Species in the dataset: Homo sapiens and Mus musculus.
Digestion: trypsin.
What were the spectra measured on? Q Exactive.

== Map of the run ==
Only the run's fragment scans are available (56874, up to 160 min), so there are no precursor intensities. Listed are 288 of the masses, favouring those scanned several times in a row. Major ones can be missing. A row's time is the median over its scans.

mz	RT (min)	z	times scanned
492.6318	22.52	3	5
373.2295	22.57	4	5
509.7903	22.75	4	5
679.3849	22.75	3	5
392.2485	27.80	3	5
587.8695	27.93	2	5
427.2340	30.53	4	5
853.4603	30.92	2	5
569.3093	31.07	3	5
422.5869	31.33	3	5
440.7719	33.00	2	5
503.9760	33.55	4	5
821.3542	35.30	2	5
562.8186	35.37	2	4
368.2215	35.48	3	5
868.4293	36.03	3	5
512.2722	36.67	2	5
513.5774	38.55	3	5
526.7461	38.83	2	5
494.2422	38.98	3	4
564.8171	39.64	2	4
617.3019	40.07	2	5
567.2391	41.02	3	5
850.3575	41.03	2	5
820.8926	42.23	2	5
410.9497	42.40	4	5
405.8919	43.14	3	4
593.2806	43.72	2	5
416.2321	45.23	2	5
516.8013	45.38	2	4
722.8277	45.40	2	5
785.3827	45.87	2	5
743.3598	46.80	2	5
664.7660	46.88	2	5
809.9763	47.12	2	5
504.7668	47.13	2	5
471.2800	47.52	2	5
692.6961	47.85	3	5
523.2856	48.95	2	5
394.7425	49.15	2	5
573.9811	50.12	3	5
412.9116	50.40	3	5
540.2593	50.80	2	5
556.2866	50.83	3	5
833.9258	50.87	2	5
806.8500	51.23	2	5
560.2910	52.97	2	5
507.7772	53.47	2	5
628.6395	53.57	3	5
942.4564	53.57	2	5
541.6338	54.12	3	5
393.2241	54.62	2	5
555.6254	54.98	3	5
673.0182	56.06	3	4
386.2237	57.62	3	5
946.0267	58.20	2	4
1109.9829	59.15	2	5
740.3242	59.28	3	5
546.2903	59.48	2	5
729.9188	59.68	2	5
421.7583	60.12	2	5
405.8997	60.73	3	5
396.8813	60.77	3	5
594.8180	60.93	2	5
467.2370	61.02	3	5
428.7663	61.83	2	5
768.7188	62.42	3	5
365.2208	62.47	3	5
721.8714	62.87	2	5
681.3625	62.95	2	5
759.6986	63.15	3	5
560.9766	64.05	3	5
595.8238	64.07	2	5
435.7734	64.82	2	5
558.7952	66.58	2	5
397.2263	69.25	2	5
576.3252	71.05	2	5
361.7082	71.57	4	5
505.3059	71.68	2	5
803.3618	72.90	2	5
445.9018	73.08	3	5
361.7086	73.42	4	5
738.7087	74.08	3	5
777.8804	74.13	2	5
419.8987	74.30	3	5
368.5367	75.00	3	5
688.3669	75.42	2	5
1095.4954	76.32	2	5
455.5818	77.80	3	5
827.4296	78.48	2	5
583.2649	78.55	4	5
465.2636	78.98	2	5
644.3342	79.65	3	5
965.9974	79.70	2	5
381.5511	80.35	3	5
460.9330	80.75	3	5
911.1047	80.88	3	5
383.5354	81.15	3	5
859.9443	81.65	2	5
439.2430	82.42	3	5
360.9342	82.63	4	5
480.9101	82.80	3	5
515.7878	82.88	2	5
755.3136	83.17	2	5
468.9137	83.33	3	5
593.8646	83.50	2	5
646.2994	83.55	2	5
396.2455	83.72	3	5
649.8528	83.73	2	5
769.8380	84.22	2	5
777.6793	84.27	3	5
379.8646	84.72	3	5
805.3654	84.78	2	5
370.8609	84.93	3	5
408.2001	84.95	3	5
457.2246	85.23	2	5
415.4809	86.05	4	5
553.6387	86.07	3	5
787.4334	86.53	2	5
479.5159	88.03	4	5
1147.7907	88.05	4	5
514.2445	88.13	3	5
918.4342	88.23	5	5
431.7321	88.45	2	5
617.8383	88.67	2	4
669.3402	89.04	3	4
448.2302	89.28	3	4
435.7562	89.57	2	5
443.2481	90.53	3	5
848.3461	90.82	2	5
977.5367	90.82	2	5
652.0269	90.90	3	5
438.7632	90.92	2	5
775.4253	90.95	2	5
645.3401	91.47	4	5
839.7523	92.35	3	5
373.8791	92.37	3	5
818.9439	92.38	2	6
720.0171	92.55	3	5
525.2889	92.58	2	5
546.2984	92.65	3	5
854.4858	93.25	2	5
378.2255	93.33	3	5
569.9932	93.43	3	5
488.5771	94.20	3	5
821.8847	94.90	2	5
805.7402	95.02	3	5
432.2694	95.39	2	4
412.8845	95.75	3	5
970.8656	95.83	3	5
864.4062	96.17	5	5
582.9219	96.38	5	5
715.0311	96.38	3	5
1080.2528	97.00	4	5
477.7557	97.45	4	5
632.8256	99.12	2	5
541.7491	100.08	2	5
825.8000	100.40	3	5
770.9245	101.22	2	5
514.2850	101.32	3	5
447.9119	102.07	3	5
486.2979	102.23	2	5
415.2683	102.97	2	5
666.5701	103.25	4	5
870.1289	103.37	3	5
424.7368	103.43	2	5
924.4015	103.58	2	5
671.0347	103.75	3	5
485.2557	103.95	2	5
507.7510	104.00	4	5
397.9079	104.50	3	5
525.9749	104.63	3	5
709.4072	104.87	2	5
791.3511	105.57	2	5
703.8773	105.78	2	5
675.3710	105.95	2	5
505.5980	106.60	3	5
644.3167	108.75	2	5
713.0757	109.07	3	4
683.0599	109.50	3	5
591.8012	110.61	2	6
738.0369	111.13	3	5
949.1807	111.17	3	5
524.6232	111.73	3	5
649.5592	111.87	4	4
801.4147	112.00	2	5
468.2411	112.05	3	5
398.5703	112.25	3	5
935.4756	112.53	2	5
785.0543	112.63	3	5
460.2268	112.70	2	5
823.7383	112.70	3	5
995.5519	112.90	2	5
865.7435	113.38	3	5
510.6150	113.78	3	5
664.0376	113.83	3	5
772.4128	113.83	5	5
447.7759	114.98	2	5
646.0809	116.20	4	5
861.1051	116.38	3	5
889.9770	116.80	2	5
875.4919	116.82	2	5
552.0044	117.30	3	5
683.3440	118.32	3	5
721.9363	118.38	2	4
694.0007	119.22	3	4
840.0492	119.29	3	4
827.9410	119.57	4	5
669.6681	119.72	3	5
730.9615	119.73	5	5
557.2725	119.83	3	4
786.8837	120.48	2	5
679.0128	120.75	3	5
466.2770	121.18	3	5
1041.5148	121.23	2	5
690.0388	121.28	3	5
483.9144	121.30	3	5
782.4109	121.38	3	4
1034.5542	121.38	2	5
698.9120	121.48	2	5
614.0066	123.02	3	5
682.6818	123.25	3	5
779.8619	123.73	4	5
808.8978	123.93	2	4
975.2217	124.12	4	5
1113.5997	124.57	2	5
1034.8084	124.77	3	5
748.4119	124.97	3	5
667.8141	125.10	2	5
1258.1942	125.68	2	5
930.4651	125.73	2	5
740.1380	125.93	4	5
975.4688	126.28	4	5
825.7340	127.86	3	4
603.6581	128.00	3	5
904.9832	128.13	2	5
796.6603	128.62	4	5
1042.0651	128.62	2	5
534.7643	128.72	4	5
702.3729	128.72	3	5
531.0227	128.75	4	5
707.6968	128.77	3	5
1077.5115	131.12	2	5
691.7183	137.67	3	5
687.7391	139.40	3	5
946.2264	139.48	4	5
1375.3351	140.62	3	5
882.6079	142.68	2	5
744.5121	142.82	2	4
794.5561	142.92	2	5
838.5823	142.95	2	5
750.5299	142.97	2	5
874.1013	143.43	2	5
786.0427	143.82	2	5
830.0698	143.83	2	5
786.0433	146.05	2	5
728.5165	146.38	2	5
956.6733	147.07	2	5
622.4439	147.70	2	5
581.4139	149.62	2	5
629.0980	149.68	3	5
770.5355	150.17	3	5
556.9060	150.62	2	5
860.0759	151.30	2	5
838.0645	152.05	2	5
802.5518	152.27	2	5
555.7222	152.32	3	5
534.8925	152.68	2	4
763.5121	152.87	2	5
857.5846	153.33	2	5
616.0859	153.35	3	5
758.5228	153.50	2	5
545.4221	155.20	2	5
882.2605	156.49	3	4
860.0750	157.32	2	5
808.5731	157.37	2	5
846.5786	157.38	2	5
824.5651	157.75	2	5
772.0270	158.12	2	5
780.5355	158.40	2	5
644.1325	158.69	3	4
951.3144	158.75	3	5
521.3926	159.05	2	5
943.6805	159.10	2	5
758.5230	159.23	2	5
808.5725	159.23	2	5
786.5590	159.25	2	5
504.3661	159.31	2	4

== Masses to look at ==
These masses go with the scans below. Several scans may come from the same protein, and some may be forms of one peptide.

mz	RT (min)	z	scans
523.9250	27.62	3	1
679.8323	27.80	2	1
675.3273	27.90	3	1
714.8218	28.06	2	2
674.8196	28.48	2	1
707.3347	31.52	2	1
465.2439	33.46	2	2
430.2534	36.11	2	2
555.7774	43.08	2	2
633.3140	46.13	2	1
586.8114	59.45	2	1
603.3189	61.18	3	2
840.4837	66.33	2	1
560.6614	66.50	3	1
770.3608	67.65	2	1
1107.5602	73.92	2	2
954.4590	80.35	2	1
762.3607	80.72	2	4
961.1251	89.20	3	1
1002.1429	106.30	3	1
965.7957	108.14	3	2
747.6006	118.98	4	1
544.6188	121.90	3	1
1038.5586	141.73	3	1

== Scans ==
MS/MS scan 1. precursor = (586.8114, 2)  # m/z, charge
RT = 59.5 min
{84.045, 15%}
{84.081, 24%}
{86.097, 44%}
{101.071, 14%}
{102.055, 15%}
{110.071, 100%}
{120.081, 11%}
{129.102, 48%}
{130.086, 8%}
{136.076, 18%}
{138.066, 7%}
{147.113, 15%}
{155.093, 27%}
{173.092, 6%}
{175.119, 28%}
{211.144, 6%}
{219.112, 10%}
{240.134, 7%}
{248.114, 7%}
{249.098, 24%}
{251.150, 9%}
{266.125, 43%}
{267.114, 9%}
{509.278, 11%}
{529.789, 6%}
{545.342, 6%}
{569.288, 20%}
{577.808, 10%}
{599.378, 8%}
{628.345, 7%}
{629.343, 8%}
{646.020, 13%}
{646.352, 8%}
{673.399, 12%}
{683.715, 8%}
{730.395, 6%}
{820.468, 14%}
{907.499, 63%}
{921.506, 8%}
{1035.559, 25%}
Peptide call: HQSFGAAVLSR
Assignment confidence: almost certain, 99%
Also possible: nothing close
Matched peaks: 175.119: y1; 545.342: y5; 673.399: y7; 820.468: y8; 907.499: y9; 1035.559: y10; 266.125: b2; 509.278: y10-H2O^2; 248.114: b2-H2O; 249.098: b2-NH3; 577.808: precursor-H2O^2; 84.045: imm(Q-NH3); 86.097: imm(L/I); 101.071: imm(Q); 110.071: imm(H); 120.081: imm(F)

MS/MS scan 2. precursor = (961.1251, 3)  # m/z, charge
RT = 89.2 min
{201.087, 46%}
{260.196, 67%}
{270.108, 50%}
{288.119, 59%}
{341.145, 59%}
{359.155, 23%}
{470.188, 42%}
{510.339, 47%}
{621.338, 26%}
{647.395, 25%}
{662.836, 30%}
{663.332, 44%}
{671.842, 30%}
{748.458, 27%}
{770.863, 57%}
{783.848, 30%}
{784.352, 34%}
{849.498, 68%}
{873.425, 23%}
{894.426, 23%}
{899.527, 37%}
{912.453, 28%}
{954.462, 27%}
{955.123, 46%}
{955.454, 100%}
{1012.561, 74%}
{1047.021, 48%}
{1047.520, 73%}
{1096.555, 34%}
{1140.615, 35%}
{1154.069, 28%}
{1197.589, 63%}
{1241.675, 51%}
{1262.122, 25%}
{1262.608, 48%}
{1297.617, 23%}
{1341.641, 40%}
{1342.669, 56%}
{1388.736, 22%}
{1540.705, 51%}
Peptide call: EASAESDVGKSSESEFTQYTTHHILK
Assignment confidence: almost certain, 99%
Also possible: nothing close
Matched peaks: 260.196: y2; 510.339: y4; 647.395: y5; 748.458: y6; 849.498: y7; 1012.561: y8; 1140.615: y9; 1241.675: y10; 621.338: y10^2; 1388.736: y11; 954.462: y16^2; 1047.021: y18^2; 1096.555: y19^2; 1154.069: y20^2; 1197.589: y21^2; 1262.122: y22^2; 1297.617: y23^2; 894.426: y24^3; 201.087: b2; 288.119: b3; 359.155: b4; 270.108: b3-H2O; 341.145: b4-H2O; 470.188: b5-H2O; 955.123: precursor-H2O^3; 955.454: precursor-NH3^3; 1047.520: y18^2 M+1

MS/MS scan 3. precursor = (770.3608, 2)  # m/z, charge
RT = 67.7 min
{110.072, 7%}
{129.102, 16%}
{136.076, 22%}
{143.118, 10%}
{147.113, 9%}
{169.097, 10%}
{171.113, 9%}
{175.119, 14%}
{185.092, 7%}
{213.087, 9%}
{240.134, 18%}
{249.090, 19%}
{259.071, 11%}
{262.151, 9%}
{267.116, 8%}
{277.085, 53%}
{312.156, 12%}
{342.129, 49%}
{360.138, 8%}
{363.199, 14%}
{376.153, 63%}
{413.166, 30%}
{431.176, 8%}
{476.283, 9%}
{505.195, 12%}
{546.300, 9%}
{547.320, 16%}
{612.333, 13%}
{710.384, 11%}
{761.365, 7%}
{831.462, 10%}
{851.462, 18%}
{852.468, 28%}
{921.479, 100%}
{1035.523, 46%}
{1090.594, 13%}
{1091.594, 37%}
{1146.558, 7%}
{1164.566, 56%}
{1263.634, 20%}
Peptide call: M[+15.9949]EVENPNYALTSR
Assignment confidence: almost certain, 99%
Also possible: nothing close
Matched peaks: 175.119: y1; 262.151: y2; 363.199: y3; 476.283: y4; 547.320: y5; 710.384: y6; 921.479: y8; 1035.523: y9; 1164.566: y10; 1263.634: y11; 277.085: b2; 376.153: b3; 505.195: b4; 1146.558: y10-H2O; 213.087: b2-CH4SO; 259.071: b2-H2O; 312.156: b3-CH4SO; 249.090: a2; 136.076: imm(Y)

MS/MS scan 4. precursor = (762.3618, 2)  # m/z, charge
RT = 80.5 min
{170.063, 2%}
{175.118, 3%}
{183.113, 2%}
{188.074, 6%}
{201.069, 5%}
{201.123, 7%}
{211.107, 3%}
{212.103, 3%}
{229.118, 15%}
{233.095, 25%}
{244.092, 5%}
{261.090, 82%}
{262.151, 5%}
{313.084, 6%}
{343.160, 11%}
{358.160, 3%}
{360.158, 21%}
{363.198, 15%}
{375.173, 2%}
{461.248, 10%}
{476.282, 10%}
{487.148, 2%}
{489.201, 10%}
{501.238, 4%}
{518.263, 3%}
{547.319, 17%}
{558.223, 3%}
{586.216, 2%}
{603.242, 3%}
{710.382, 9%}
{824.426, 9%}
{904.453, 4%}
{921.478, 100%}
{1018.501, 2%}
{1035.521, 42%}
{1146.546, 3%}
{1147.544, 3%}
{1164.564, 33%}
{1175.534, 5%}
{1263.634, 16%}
Relative to scan 3, the neutral mass is about 16.00 Da lighter. Shared peaks include scan 3's y3, y4, y5, y6, y8, y9, y10 and y11. Shifted by that mass: that scan's b2 to 261.090, b3 to 360.158, b4 to 489.201.
Peptide call: MEVENPNYALTSR
Assignment confidence: almost certain, 99%
Also possible: nothing close
Matched peaks: 175.118: y1; 262.151: y2; 363.198: y3; 476.282: y4; 547.319: y5; 710.382: y6; 824.426: y7; 921.478: y8; 1035.521: y9; 518.263: y9^2; 1164.564: y10; 1263.634: y11; 261.090: b2; 360.158: b3; 489.201: b4; 603.242: b5; 904.453: y8-NH3; 1018.501: y9-NH3; 1146.546: y10-H2O; 1147.544: y10-NH3; 586.216: b5-NH3; 233.095: a2; 201.123: int(EV-CO); 211.107: int(EV-H2O); 212.103: int(NP); 229.118: int(EV); 244.092: int(EN); 343.160: int(VEN); 358.160: int(EVE)

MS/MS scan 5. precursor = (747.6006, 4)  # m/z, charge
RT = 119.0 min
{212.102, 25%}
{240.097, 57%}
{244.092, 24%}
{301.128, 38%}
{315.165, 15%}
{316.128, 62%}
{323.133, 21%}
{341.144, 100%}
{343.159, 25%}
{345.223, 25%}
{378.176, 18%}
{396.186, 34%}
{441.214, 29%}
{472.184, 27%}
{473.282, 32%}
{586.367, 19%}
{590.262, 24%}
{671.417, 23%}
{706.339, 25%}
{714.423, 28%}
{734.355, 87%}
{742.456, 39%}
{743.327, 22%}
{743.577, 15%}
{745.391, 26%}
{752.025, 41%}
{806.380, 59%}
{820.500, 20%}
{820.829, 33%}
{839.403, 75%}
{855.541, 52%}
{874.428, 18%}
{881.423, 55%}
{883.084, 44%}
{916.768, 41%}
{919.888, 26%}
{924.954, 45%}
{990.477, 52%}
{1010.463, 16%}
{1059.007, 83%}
Peptide call: [-17.0265]-QQTMVYHHMTEEERFEVDQLQGLR
Assignment confidence: almost certain, 99%
Also possible: nothing close
Matched peaks: 345.223: y3; 473.282: y4; 586.367: y5; 714.423: y6; 745.391: y12^2; 874.428: y14^2; 924.954: y15^2; 990.477: y16^2; 1059.007: y17^2; 706.339: y17^3; 752.025: y18^3; 806.380: y19^3; 839.403: y20^3; 883.084: y21^3; 916.768: y22^3; 240.097: b2; 341.144: b3; 472.184: b4; 323.133: b3-H2O; 212.102: a2; 244.092: int(DQ); 301.128: int(YH); 343.159: int(VDQ)

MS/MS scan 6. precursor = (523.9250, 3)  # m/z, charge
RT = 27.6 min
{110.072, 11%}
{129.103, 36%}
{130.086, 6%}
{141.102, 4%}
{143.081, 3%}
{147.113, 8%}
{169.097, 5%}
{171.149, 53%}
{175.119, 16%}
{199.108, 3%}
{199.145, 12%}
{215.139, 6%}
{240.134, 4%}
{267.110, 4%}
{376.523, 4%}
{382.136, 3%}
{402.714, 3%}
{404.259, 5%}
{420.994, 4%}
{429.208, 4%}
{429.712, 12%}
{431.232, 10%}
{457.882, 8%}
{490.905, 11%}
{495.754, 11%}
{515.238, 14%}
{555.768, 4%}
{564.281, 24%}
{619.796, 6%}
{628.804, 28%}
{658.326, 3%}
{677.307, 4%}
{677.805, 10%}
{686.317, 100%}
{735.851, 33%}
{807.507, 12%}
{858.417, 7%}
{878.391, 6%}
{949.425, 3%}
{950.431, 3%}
Peptide call: VVDEHESVEQSRR
Assignment confidence: almost certain, 99%
Also possible: nothing close
Matched peaks: 175.119: y1; 431.232: y7^2; 495.754: y8^2; 564.281: y9^2; 628.804: y10^2; 686.317: y11^2; 457.882: y11^3; 735.851: y12^2; 490.905: y12^3; 199.145: b2; 658.326: y5-NH3; 555.768: y9-NH3^2; 619.796: y10-H2O^2; 677.307: y11-H2O^2; 677.805: y11-NH3^2; 171.149: a2; 267.110: int(EH); 382.136: int(DEH); 110.072: imm(H)

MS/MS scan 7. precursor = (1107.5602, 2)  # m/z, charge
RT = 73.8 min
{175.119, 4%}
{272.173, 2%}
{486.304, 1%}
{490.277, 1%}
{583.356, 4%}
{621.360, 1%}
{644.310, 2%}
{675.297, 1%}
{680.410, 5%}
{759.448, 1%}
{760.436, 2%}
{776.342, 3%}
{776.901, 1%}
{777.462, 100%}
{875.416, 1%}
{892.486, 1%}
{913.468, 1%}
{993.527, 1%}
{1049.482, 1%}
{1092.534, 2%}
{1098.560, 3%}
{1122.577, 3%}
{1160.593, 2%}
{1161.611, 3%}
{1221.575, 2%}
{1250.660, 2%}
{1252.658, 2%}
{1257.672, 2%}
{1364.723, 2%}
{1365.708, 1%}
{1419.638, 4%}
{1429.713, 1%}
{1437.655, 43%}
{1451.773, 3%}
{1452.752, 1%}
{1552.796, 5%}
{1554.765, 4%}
Peptide call: IGSMSSVTSNKETDPPPPLTR
Assignment confidence: almost certain, 99%
Also possible: nothing close
Matched peaks: 175.119: y1; 486.304: y4; 583.356: y5; 680.410: y6; 777.462: y7; 892.486: y8; 993.527: y9; 1122.577: y10; 1250.660: y11; 1364.723: y12; 1552.796: y14; 776.901: y14^2; 913.468: y17^2; 1092.534: b11; 1221.575: b12; 1437.655: b14; 759.448: y7-H2O; 760.436: y7-NH3; 644.310: b7-H2O; 1419.638: b14-H2O; 1098.560: precursor-H2O^2

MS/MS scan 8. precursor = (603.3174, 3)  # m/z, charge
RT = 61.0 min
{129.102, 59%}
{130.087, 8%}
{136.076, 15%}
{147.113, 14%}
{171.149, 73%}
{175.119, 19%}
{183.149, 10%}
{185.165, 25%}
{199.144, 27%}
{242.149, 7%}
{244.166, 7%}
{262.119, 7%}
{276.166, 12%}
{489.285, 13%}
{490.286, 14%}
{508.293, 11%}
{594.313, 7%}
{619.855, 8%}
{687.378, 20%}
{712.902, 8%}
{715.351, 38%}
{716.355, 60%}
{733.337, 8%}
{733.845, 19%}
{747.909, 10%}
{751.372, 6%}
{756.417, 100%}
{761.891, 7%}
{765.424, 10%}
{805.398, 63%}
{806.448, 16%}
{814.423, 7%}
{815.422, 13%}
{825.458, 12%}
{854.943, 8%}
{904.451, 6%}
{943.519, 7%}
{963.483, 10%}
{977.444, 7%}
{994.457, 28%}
Peptide call: VVSSVNVRLS[+79.9663]PGKETR
Assignment confidence: more likely than not, 80%
Also possible: nothing close
Matched peaks: 175.119: y1; 276.166: y2; 687.378: y6; 761.891: y13^2; 854.943: y15^2; 199.144: b2; 619.855: y11-H3PO4^2; 712.902: y13-H3PO4^2; 756.417: y14-H3PO4^2; 171.149: a2

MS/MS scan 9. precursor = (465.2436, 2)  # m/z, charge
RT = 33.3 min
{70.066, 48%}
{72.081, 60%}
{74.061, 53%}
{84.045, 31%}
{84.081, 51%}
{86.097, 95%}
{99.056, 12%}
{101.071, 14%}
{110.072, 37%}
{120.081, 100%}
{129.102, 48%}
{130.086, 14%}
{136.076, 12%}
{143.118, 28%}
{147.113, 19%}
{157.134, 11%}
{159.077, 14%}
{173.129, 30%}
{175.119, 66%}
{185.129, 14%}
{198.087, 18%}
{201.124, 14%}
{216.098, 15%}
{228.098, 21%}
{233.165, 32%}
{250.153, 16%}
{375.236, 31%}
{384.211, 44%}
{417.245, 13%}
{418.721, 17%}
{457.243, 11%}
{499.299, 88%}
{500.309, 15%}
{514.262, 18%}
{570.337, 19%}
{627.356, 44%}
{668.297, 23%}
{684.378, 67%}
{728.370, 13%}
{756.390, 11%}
Peptide call: GSTGGAPNLR
Assignment confidence: almost certain, 99%
Also possible: nothing close
Matched peaks: 175.119: y1; 499.299: y4; 570.337: y5; 627.356: y6; 684.378: y7; 384.211: y8-H2O^2; 228.098: b3-H2O; 198.087: int(TGG-H2O); 216.098: int(TGG); 70.066: imm(P); 74.061: imm(T); 86.097: imm(L/I)

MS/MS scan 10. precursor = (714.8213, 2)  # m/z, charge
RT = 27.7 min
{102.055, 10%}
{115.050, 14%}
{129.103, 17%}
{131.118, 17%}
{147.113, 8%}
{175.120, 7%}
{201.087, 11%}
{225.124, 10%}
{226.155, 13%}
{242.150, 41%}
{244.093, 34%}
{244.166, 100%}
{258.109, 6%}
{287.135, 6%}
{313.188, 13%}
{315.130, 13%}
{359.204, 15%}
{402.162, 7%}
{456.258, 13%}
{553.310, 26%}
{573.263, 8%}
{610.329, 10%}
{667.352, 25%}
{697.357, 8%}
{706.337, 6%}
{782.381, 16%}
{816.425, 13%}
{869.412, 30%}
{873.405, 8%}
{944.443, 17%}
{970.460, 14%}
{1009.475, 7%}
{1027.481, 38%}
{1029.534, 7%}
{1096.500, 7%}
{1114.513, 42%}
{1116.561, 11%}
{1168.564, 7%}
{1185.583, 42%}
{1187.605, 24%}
Peptide call: GGEASGTSDGGPPPSR
Assignment confidence: almost certain, 99%
Also possible: nothing close
Matched peaks: 175.120: y1; 359.204: y3; 456.258: y4; 553.310: y5; 610.329: y6; 667.352: y7; 782.381: y8; 869.412: y9; 970.460: y10; 1027.481: y11; 1114.513: y12; 115.050: b2; 244.093: b3; 315.130: b4; 402.162: b5; 1009.475: y11-H2O; 1096.500: y12-H2O; 287.135: a4; 201.087: int(EA); 258.109: int(GEA); 102.055: imm(E)
Probable co-eluting peptide: LQASNVTNKNDPK (2+, m/z 714.88): 147.113: y1; 242.150: b2; 244.166: y2; 313.188: b3; 816.425: y7; 1029.534: y9; 1116.561: y10; 1185.583: b11; 1187.605: y11

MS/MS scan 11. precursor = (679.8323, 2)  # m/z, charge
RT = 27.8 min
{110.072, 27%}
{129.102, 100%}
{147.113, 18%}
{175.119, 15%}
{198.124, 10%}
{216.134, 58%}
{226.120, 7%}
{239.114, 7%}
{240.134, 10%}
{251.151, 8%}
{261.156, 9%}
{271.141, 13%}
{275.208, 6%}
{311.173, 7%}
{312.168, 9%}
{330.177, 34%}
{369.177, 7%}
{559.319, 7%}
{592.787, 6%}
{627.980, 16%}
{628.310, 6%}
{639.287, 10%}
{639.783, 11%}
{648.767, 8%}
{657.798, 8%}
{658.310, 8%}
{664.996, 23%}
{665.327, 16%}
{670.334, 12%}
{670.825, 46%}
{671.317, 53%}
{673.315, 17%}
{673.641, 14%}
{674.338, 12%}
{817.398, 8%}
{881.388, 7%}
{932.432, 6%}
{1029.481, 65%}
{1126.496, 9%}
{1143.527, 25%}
Peptide call: SKNPDDLQEANK
Assignment confidence: almost certain, 99%
Also possible: nothing close
Matched peaks: 147.113: y1; 261.156: y2; 817.398: y7; 932.432: y8; 1029.481: y9; 1143.527: y10; 216.134: b2; 330.177: b3; 129.102: y1-H2O; 1126.496: y10-NH3; 198.124: b2-H2O; 312.168: b3-H2O; 670.825: precursor-H2O^2; 671.317: precursor-NH3^2

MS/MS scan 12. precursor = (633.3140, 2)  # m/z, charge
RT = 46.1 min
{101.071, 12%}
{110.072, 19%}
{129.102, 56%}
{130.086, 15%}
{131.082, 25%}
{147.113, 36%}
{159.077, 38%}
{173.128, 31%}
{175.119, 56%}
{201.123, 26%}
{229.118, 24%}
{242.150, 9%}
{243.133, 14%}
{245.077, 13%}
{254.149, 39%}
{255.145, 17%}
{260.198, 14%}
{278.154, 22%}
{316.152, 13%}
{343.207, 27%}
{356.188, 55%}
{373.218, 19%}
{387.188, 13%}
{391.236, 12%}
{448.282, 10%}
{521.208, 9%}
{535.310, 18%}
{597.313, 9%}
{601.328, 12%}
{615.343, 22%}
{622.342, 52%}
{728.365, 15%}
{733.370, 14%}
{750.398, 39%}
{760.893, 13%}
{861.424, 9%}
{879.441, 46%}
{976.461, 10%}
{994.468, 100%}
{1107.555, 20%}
Peptide call: ASLDEQSSSTLK
Assignment confidence: almost certain, 99%
Also possible: nothing close
Matched peaks: 147.113: y1; 260.198: y2; 448.282: y4; 535.310: y5; 622.342: y6; 750.398: y7; 879.441: y8; 994.468: y9; 1107.555: y10; 159.077: b2; 387.188: b4; 129.102: y1-H2O; 130.086: y1-NH3; 733.370: y7-NH3; 861.424: y8-H2O; 976.461: y9-H2O; 254.149: b3-H2O; 131.082: a2; 173.128: int(SL-CO); 201.123: int(SL); 229.118: int(LD); 245.077: int(DE); 316.152: int(SLD); 101.071: imm(Q)

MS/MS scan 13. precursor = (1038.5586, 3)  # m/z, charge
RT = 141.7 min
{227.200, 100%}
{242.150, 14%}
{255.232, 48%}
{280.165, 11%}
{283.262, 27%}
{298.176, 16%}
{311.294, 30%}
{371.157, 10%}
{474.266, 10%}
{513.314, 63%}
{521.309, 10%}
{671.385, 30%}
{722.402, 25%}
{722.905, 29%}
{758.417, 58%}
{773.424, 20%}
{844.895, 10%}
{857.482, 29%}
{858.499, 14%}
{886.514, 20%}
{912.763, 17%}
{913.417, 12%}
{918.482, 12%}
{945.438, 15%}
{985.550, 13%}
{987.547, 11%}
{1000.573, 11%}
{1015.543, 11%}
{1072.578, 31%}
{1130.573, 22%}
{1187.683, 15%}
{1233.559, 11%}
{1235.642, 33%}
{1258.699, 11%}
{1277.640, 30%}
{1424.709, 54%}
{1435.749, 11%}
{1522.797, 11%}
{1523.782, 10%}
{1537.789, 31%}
Peptide call: FRQIEVLTTVANAFSSLYSQVSGTPLQR isolated at M+1
Assignment confidence: almost certain, 98%
Also possible: nothing close
Matched peaks: 513.314: y4; 671.385: y6; 758.417: y7; 857.482: y8; 985.550: y9; 1072.578: y10; 1235.642: y11; 1435.749: y13; 1522.797: y14; 773.424: b6; 886.514: b7; 987.547: b8; 1187.683: b10; 1258.699: b11; 722.402: b13^2; 242.150: int(QI); 722.905: b13^2 M+1

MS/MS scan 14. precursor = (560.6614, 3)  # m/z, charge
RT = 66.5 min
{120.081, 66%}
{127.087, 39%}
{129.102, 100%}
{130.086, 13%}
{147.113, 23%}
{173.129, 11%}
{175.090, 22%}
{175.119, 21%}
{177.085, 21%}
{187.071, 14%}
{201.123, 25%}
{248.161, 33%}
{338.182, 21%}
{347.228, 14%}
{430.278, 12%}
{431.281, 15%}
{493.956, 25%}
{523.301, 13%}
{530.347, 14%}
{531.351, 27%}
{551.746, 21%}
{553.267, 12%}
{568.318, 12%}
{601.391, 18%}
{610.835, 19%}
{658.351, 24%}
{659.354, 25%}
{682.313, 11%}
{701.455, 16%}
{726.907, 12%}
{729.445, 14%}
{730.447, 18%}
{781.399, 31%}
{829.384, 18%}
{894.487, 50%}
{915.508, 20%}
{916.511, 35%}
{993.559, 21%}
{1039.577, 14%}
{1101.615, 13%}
Peptide call: LSHLKPSSEGLAIVTK
Assignment confidence: almost certain, 99%
Also possible: nothing close
Matched peaks: 147.113: y1; 248.161: y2; 347.228: y3; 531.351: y5; 701.455: y7; 1101.615: y11; 493.956: y14^3; 201.123: b2; 338.182: b3; 610.835: b12^2; 129.102: y1-H2O; 130.086: y1-NH3; 173.129: a2

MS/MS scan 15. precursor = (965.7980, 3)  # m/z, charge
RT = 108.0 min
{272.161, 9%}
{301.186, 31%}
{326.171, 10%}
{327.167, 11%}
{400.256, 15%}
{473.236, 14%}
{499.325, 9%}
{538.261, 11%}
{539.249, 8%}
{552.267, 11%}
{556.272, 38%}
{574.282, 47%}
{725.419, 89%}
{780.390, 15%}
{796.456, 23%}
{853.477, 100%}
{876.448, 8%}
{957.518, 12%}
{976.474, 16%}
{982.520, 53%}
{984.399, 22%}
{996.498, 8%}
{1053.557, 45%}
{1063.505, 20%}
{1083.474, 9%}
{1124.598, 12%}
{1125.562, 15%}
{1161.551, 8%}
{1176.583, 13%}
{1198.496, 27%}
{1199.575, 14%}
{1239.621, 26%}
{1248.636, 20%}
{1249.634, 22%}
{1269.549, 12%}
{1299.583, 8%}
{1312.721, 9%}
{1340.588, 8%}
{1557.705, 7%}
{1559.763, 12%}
Peptide call: TGSVQTPPDLESSEEVDAAEGAPEVVGPK
Assignment confidence: almost certain, 99%
Also possible: nothing close
Matched peaks: 301.186: y3; 400.256: y4; 499.325: y5; 725.419: y7; 796.456: y8; 853.477: y9; 982.520: y10; 1053.557: y11; 1124.598: y12; 1239.621: y13; 1161.551: y23^2; 473.236: b5; 574.282: b6; 996.498: b10; 327.167: b4-H2O; 556.272: b6-H2O; 326.171: int(PDL); 552.267: int(PPDLE)

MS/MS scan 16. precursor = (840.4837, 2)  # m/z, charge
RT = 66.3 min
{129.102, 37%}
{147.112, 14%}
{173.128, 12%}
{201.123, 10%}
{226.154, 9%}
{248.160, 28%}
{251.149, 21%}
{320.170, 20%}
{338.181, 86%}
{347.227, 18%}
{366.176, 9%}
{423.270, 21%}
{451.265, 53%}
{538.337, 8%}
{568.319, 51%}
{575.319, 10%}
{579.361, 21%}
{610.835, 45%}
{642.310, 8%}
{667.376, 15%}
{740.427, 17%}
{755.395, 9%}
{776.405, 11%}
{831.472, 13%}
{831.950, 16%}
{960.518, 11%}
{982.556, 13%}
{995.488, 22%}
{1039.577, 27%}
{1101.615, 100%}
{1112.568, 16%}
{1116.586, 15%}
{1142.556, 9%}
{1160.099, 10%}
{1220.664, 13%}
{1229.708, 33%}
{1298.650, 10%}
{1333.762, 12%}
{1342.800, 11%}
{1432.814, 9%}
The same neutral mass as scan 14, in a different charge state and at about the same time. Recurring here: scan 14's b2, b3, b12^2, y1, y2, y3 and y11.
Peptide call: LSHLKPSSEGLAIVTK
Assignment confidence: highly likely, 90%
Also possible: nothing close
Matched peaks: 147.112: y1; 248.160: y2; 347.227: y3; 1101.615: y11; 1229.708: y12; 1342.800: y13; 740.427: y14^2; 201.123: b2; 338.181: b3; 451.265: b4; 579.361: b5; 575.319: b11^2; 1220.664: b12; 610.835: b12^2; 667.376: b13^2; 1432.814: b14; 129.102: y1-H2O; 320.170: b3-H2O; 173.128: a2; 423.270: a4; 251.149: int(HL)
Probable co-eluting peptide: KPGVGVFPSQDPAQPR (2+, m/z 840.45): 226.154: b2; 538.337: b6; 568.319: y5; 995.488: y9; 1112.568: b11; 1142.556: y10; 1298.650: y12

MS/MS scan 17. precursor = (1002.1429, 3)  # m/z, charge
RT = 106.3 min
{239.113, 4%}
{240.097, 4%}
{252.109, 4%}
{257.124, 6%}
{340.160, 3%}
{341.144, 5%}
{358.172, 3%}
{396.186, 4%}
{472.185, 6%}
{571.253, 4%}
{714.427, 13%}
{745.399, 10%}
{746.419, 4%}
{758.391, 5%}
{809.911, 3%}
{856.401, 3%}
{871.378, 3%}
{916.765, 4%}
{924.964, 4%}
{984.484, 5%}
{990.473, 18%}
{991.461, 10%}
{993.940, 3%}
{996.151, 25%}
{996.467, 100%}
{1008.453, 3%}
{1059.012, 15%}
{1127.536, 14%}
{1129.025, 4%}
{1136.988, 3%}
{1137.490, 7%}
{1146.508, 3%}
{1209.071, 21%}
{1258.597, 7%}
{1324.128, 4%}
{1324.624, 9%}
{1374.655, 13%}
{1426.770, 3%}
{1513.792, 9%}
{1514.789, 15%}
Relative to scan 5, the neutral mass is about 17.03 Da heavier. Shared peaks include that scan's y6, y12^2, y15^2, y16^2, y17^2 and y22^3. Moved by the same mass: scan 5's b2 to 257.124, b3 to 358.172.
Peptide call: QQTMVYHHMTEEERFEVDQLQGLR
Assignment confidence: highly likely, 90%
Also possible: nothing close
Matched peaks: 714.427: y6; 745.399: y12^2; 809.911: y13^2; 924.964: y15^2; 990.473: y16^2; 1059.012: y17^2; 1127.536: y18^2; 1209.071: y19^2; 1258.597: y20^2; 1324.128: y21^2; 1374.655: y22^2; 916.765: y22^3; 257.124: b2; 358.172: b3; 239.113: b2-H2O; 240.097: b2-NH3; 340.160: b3-H2O; 341.144: b3-NH3; 472.185: b4-NH3; 571.253: b5-NH3; 871.378: b7-NH3; 1008.453: b8-NH3; 1136.988: b18-H2O^2; 1137.490: b18-NH3^2; 996.151: precursor-H2O^3; 996.467: precursor-NH3^3; 1324.624: y21^2 M+1

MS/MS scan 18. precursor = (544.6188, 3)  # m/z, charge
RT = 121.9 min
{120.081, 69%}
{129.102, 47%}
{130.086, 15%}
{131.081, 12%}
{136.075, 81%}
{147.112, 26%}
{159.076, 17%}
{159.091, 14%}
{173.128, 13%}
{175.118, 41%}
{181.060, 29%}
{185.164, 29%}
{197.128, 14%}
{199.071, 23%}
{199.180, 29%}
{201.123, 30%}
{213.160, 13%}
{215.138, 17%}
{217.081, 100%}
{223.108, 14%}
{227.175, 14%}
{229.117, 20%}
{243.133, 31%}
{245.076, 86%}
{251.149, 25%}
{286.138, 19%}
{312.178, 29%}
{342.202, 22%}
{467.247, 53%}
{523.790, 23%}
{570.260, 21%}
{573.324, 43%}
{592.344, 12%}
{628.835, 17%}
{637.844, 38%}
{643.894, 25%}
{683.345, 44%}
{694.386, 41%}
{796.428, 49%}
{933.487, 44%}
Peptide call: DELEVIHLIEEHR
Assignment confidence: almost certain, 99%
Also possible: nothing close
Matched peaks: 175.118: y1; 312.178: y2; 570.260: y4; 683.345: y5; 796.428: y6; 933.487: y7; 467.247: y7^2; 523.790: y8^2; 573.324: y9^2; 637.844: y10^2; 694.386: y11^2; 245.076: b2; 628.835: y10-H2O^2; 217.081: a2; 185.164: int(VI-CO); 199.180: int(LI-CO); 201.123: int(EV-CO); 213.160: int(VI); 215.138: int(EL-CO); 227.175: int(LI); 229.117: int(EV); 243.133: int(EL); 251.149: int(IH); 342.202: int(LEV)

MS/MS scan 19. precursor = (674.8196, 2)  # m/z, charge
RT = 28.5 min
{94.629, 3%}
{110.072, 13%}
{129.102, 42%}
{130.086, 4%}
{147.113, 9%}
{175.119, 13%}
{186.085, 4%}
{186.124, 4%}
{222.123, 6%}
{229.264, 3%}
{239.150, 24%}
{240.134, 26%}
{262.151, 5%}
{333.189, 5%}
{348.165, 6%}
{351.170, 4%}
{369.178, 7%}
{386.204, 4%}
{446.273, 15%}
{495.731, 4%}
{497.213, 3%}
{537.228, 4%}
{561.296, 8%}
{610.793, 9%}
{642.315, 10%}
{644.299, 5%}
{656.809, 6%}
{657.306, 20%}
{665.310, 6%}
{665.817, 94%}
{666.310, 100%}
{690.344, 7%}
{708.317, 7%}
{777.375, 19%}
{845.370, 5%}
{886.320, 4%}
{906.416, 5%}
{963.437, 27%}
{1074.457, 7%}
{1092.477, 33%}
Peptide call: QKEGESEDLASR
Assignment confidence: almost certain, 99%
Also possible: nothing close
Matched peaks: 175.119: y1; 262.151: y2; 333.189: y3; 446.273: y4; 561.296: y5; 690.344: y6; 777.375: y7; 906.416: y8; 963.437: y9; 1092.477: y10; 610.793: y11^2; 386.204: b3; 239.150: b2-H2O; 240.134: b2-NH3; 369.178: b3-NH3; 665.817: precursor-H2O^2; 666.310: precursor-NH3^2

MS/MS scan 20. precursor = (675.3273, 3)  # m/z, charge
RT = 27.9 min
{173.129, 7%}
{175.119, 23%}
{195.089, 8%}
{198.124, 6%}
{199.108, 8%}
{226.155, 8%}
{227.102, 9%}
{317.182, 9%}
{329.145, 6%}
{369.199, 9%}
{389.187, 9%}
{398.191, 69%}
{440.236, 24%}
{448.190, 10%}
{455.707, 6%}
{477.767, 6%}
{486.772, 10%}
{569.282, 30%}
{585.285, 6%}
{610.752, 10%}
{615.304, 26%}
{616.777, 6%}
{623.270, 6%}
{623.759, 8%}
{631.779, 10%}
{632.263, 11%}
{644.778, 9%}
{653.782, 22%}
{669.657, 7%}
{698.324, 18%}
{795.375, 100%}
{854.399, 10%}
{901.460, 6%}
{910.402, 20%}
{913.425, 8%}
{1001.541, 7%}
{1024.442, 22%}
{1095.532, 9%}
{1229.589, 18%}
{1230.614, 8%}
Peptide call: KSTPKEETVNDPEEAGHR
Assignment confidence: almost certain, 99%
Also possible: nothing close
Matched peaks: 175.119: y1; 369.199: y3; 440.236: y4; 569.282: y5; 698.324: y6; 795.375: y7; 398.191: y7^2; 910.402: y8; 455.707: y8^2; 1024.442: y9; 854.399: y15^2; 317.182: b3; 901.460: b8; 615.304: b11^2; 389.187: y7-H2O^2; 198.124: b2-H2O; 199.108: b2-NH3; 669.657: precursor-NH3^3; 195.089: int(GH); 226.155: int(PK); 227.102: int(PE); 329.145: int(VND); 585.285: int(PKEET)

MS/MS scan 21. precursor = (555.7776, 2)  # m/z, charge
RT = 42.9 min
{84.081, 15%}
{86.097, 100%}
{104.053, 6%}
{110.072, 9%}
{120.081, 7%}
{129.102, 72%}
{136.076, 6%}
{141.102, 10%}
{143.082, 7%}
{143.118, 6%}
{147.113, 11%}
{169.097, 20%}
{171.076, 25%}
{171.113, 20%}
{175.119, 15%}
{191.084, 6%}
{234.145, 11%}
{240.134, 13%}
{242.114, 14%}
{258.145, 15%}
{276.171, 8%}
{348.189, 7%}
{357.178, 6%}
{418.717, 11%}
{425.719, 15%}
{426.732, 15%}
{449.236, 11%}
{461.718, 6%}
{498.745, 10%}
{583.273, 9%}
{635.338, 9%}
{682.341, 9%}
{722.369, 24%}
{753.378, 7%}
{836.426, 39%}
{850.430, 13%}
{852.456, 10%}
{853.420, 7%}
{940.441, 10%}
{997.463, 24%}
Peptide call: IGSMSSVTSNK
Assignment confidence: almost certain, 99%
Also possible: nothing close
Matched peaks: 147.113: y1; 348.189: y3; 449.236: y4; 635.338: y6; 722.369: y7; 940.441: y9; 997.463: y10; 171.113: b2; 258.145: b3; 129.102: y1-H2O; 461.718: y9-H2O^2; 240.134: b3-H2O; 143.118: a2; 84.081: imm(K-NH3); 86.097: imm(L/I); 104.053: imm(M)

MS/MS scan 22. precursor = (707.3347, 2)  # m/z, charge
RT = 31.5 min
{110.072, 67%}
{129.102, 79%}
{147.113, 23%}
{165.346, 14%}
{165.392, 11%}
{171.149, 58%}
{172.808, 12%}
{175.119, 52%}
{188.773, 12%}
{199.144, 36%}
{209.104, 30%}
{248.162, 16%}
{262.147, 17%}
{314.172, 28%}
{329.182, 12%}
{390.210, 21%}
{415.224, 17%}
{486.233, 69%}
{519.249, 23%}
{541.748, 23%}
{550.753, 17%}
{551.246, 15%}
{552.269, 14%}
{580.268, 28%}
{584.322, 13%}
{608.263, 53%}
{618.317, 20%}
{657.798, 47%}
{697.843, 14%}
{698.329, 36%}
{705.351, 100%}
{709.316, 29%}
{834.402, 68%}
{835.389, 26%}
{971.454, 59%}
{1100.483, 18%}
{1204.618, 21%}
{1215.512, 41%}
Compared with scan 6, the neutral mass is about 156.10 Da lighter. The peaks in common include that scan's b2 and y1. Shifted by that mass, divided by the ion's charge: that scan's y9^2 to 486.233 (y8^2 here), y10^2 to 550.753 (y9^2 here), y11^2 to 608.263 (y10^2 here), y12^2 to 657.798 (y11^2 here).
Peptide call: VVDEHESVEQSR
Assignment confidence: almost certain, 99%
Also possible: nothing close
Matched peaks: 175.119: y1; 262.147: y2; 390.210: y3; 519.249: y4; 618.317: y5; 705.351: y6; 834.402: y7; 971.454: y8; 486.233: y8^2; 1100.483: y9; 550.753: y9^2; 1215.512: y10; 608.263: y10^2; 657.798: y11^2; 199.144: b2; 314.172: b3; 580.268: b5; 709.316: b6; 541.748: y9-H2O^2; 171.149: a2; 698.329: precursor-H2O^2; 110.072: imm(H)

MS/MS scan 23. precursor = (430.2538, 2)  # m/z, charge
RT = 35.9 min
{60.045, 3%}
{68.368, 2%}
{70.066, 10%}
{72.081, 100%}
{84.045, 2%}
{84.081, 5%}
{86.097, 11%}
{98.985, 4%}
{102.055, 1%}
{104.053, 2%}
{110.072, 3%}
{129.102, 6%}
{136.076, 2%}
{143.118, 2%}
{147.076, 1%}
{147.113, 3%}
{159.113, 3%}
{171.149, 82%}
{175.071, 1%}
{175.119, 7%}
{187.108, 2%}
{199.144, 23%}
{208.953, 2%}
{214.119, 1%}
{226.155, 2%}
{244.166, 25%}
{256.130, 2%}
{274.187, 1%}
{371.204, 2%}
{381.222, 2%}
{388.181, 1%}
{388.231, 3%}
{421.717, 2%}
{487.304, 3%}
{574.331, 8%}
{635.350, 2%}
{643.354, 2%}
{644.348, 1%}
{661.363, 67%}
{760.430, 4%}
Peptide call: VVSSVNVR
Assignment confidence: almost certain, 99%
Also possible: nothing close
Matched peaks: 175.119: y1; 274.187: y2; 388.231: y3; 487.304: y4; 574.331: y5; 661.363: y6; 760.430: y7; 199.144: b2; 371.204: y3-NH3; 643.354: y6-H2O; 171.149: a2; 147.076: int(SS-CO); 159.113: int(VS-CO); 175.071: int(SS); 187.108: int(VS); 214.119: int(VN); 388.181: int(SSVN); 60.045: imm(S); 72.081: imm(V)

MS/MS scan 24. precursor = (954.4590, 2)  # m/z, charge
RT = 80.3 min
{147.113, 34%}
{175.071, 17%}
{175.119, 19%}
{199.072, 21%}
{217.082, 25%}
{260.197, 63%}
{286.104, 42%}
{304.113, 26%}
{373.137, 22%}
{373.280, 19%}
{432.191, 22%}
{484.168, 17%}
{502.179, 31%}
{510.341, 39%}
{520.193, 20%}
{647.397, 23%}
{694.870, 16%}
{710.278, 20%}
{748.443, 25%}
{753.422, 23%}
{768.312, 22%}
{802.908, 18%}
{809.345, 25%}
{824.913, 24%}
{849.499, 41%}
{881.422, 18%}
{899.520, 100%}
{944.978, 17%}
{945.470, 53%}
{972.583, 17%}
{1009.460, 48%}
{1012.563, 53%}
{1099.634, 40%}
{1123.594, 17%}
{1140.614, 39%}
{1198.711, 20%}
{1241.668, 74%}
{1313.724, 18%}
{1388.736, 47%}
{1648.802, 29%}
Against scan 2, the neutral mass is about 973.45 Da lighter. Recurring here: that scan's y4, y5, y6, y7, y8, y9, y10 and y11.
Peptide call: SSESEFTQYTTHHILK
Assignment confidence: almost certain, 99%
Also possible: nothing close
Matched peaks: 147.113: y1; 260.197: y2; 373.280: y3; 510.341: y4; 647.397: y5; 748.443: y6; 849.499: y7; 1012.563: y8; 1140.614: y9; 1241.668: y10; 1388.736: y11; 694.870: y11^2; 802.908: y13^2; 175.071: b2; 304.113: b3; 520.193: b5; 768.312: b7; 881.422: b15^2; 1123.594: y9-NH3; 286.104: b3-H2O; 373.137: b4-H2O; 502.179: b5-H2O; 945.470: precursor-H2O^2; 199.072: int(SE-H2O); 217.082: int(SE)

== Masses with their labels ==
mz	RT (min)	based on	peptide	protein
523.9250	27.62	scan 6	VVDEHESVEQSRR	USP32
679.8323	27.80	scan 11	SKNPDDLQEANK	GGA3
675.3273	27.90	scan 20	KSTPKEETVNDPEEAGHR	NOP56
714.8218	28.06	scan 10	GGEASGTSDGGPPPSR	DVL2
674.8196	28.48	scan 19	QKEGESEDLASR	GOLGA2
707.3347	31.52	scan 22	VVDEHESVEQSR	USP32
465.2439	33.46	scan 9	GSTGGAPNLR	DVL2
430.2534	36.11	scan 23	VVSSVNVR	ITPRID2
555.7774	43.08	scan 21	IGSMSSVTSNK	ITPRID2
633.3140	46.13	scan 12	ASLDEQSSSTLK	ITPRID2
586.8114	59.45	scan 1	HQSFGAAVLSR	ARHGEF16
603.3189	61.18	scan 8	VVSSVNVRLS[+79.9663]PGKETR (uncertain)	ITPRID2, if the peptide is right
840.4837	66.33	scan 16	LSHLKPSSEGLAIVTK	RO60
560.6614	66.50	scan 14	LSHLKPSSEGLAIVTK	RO60
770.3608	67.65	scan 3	M[+15.9949]EVENPNYALTSR	ITPRID2
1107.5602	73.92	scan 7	IGSMSSVTSNKETDPPPPLTR	ITPRID2
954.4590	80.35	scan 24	SSESEFTQYTTHHILK	ITPRID2
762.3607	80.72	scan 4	MEVENPNYALTSR	ITPRID2
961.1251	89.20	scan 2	EASAESDVGKSSESEFTQYTTHHILK	ITPRID2
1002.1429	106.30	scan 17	QQTMVYHHMTEEERFEVDQLQGLR	ITPRID2
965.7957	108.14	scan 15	TGSVQTPPDLESSEEVDAAEGAPEVVGPK	ITPRID2
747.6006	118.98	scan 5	[-17.0265]-QQTMVYHHMTEEERFEVDQLQGLR	ITPRID2
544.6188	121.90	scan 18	DELEVIHLIEEHR	RO60
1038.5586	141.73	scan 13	FRQIEVLTTVANAFSSLYSQVSGTPLQR isolated at M+1	ITPRID2

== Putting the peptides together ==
- Scans 2, 3, 4, 5, 7, 12, 13, 15, 17, 21, 23 and 24: 10 peptides of Protein ITPRID2 (ITPRID2, P28290). These scans cover residues 91-102, 227-288, 639-664, 750-757, 985-1008 and 1163-1191 of its 1259 residues. Scan 8 may belong here too.
- Scans 6 and 22: 2 peptides of Ubiquitin carboxyl-terminal hydrolase 32 (USP32, Q8NFA0). These scans cover residues 1215-1227 of its 1604 residues.
- Scans 9 and 10: 2 peptides of Segment polarity protein dishevelled homolog DVL-2 (DVL2, O14641). These scans cover residues 634-659 of its 736 residues.
- Scans 14, 16 and 18: 2 peptides of RNA-binding protein RO60 (RO60, P10155). These scans cover residues 185-200 and 240-252 of its 538 residues.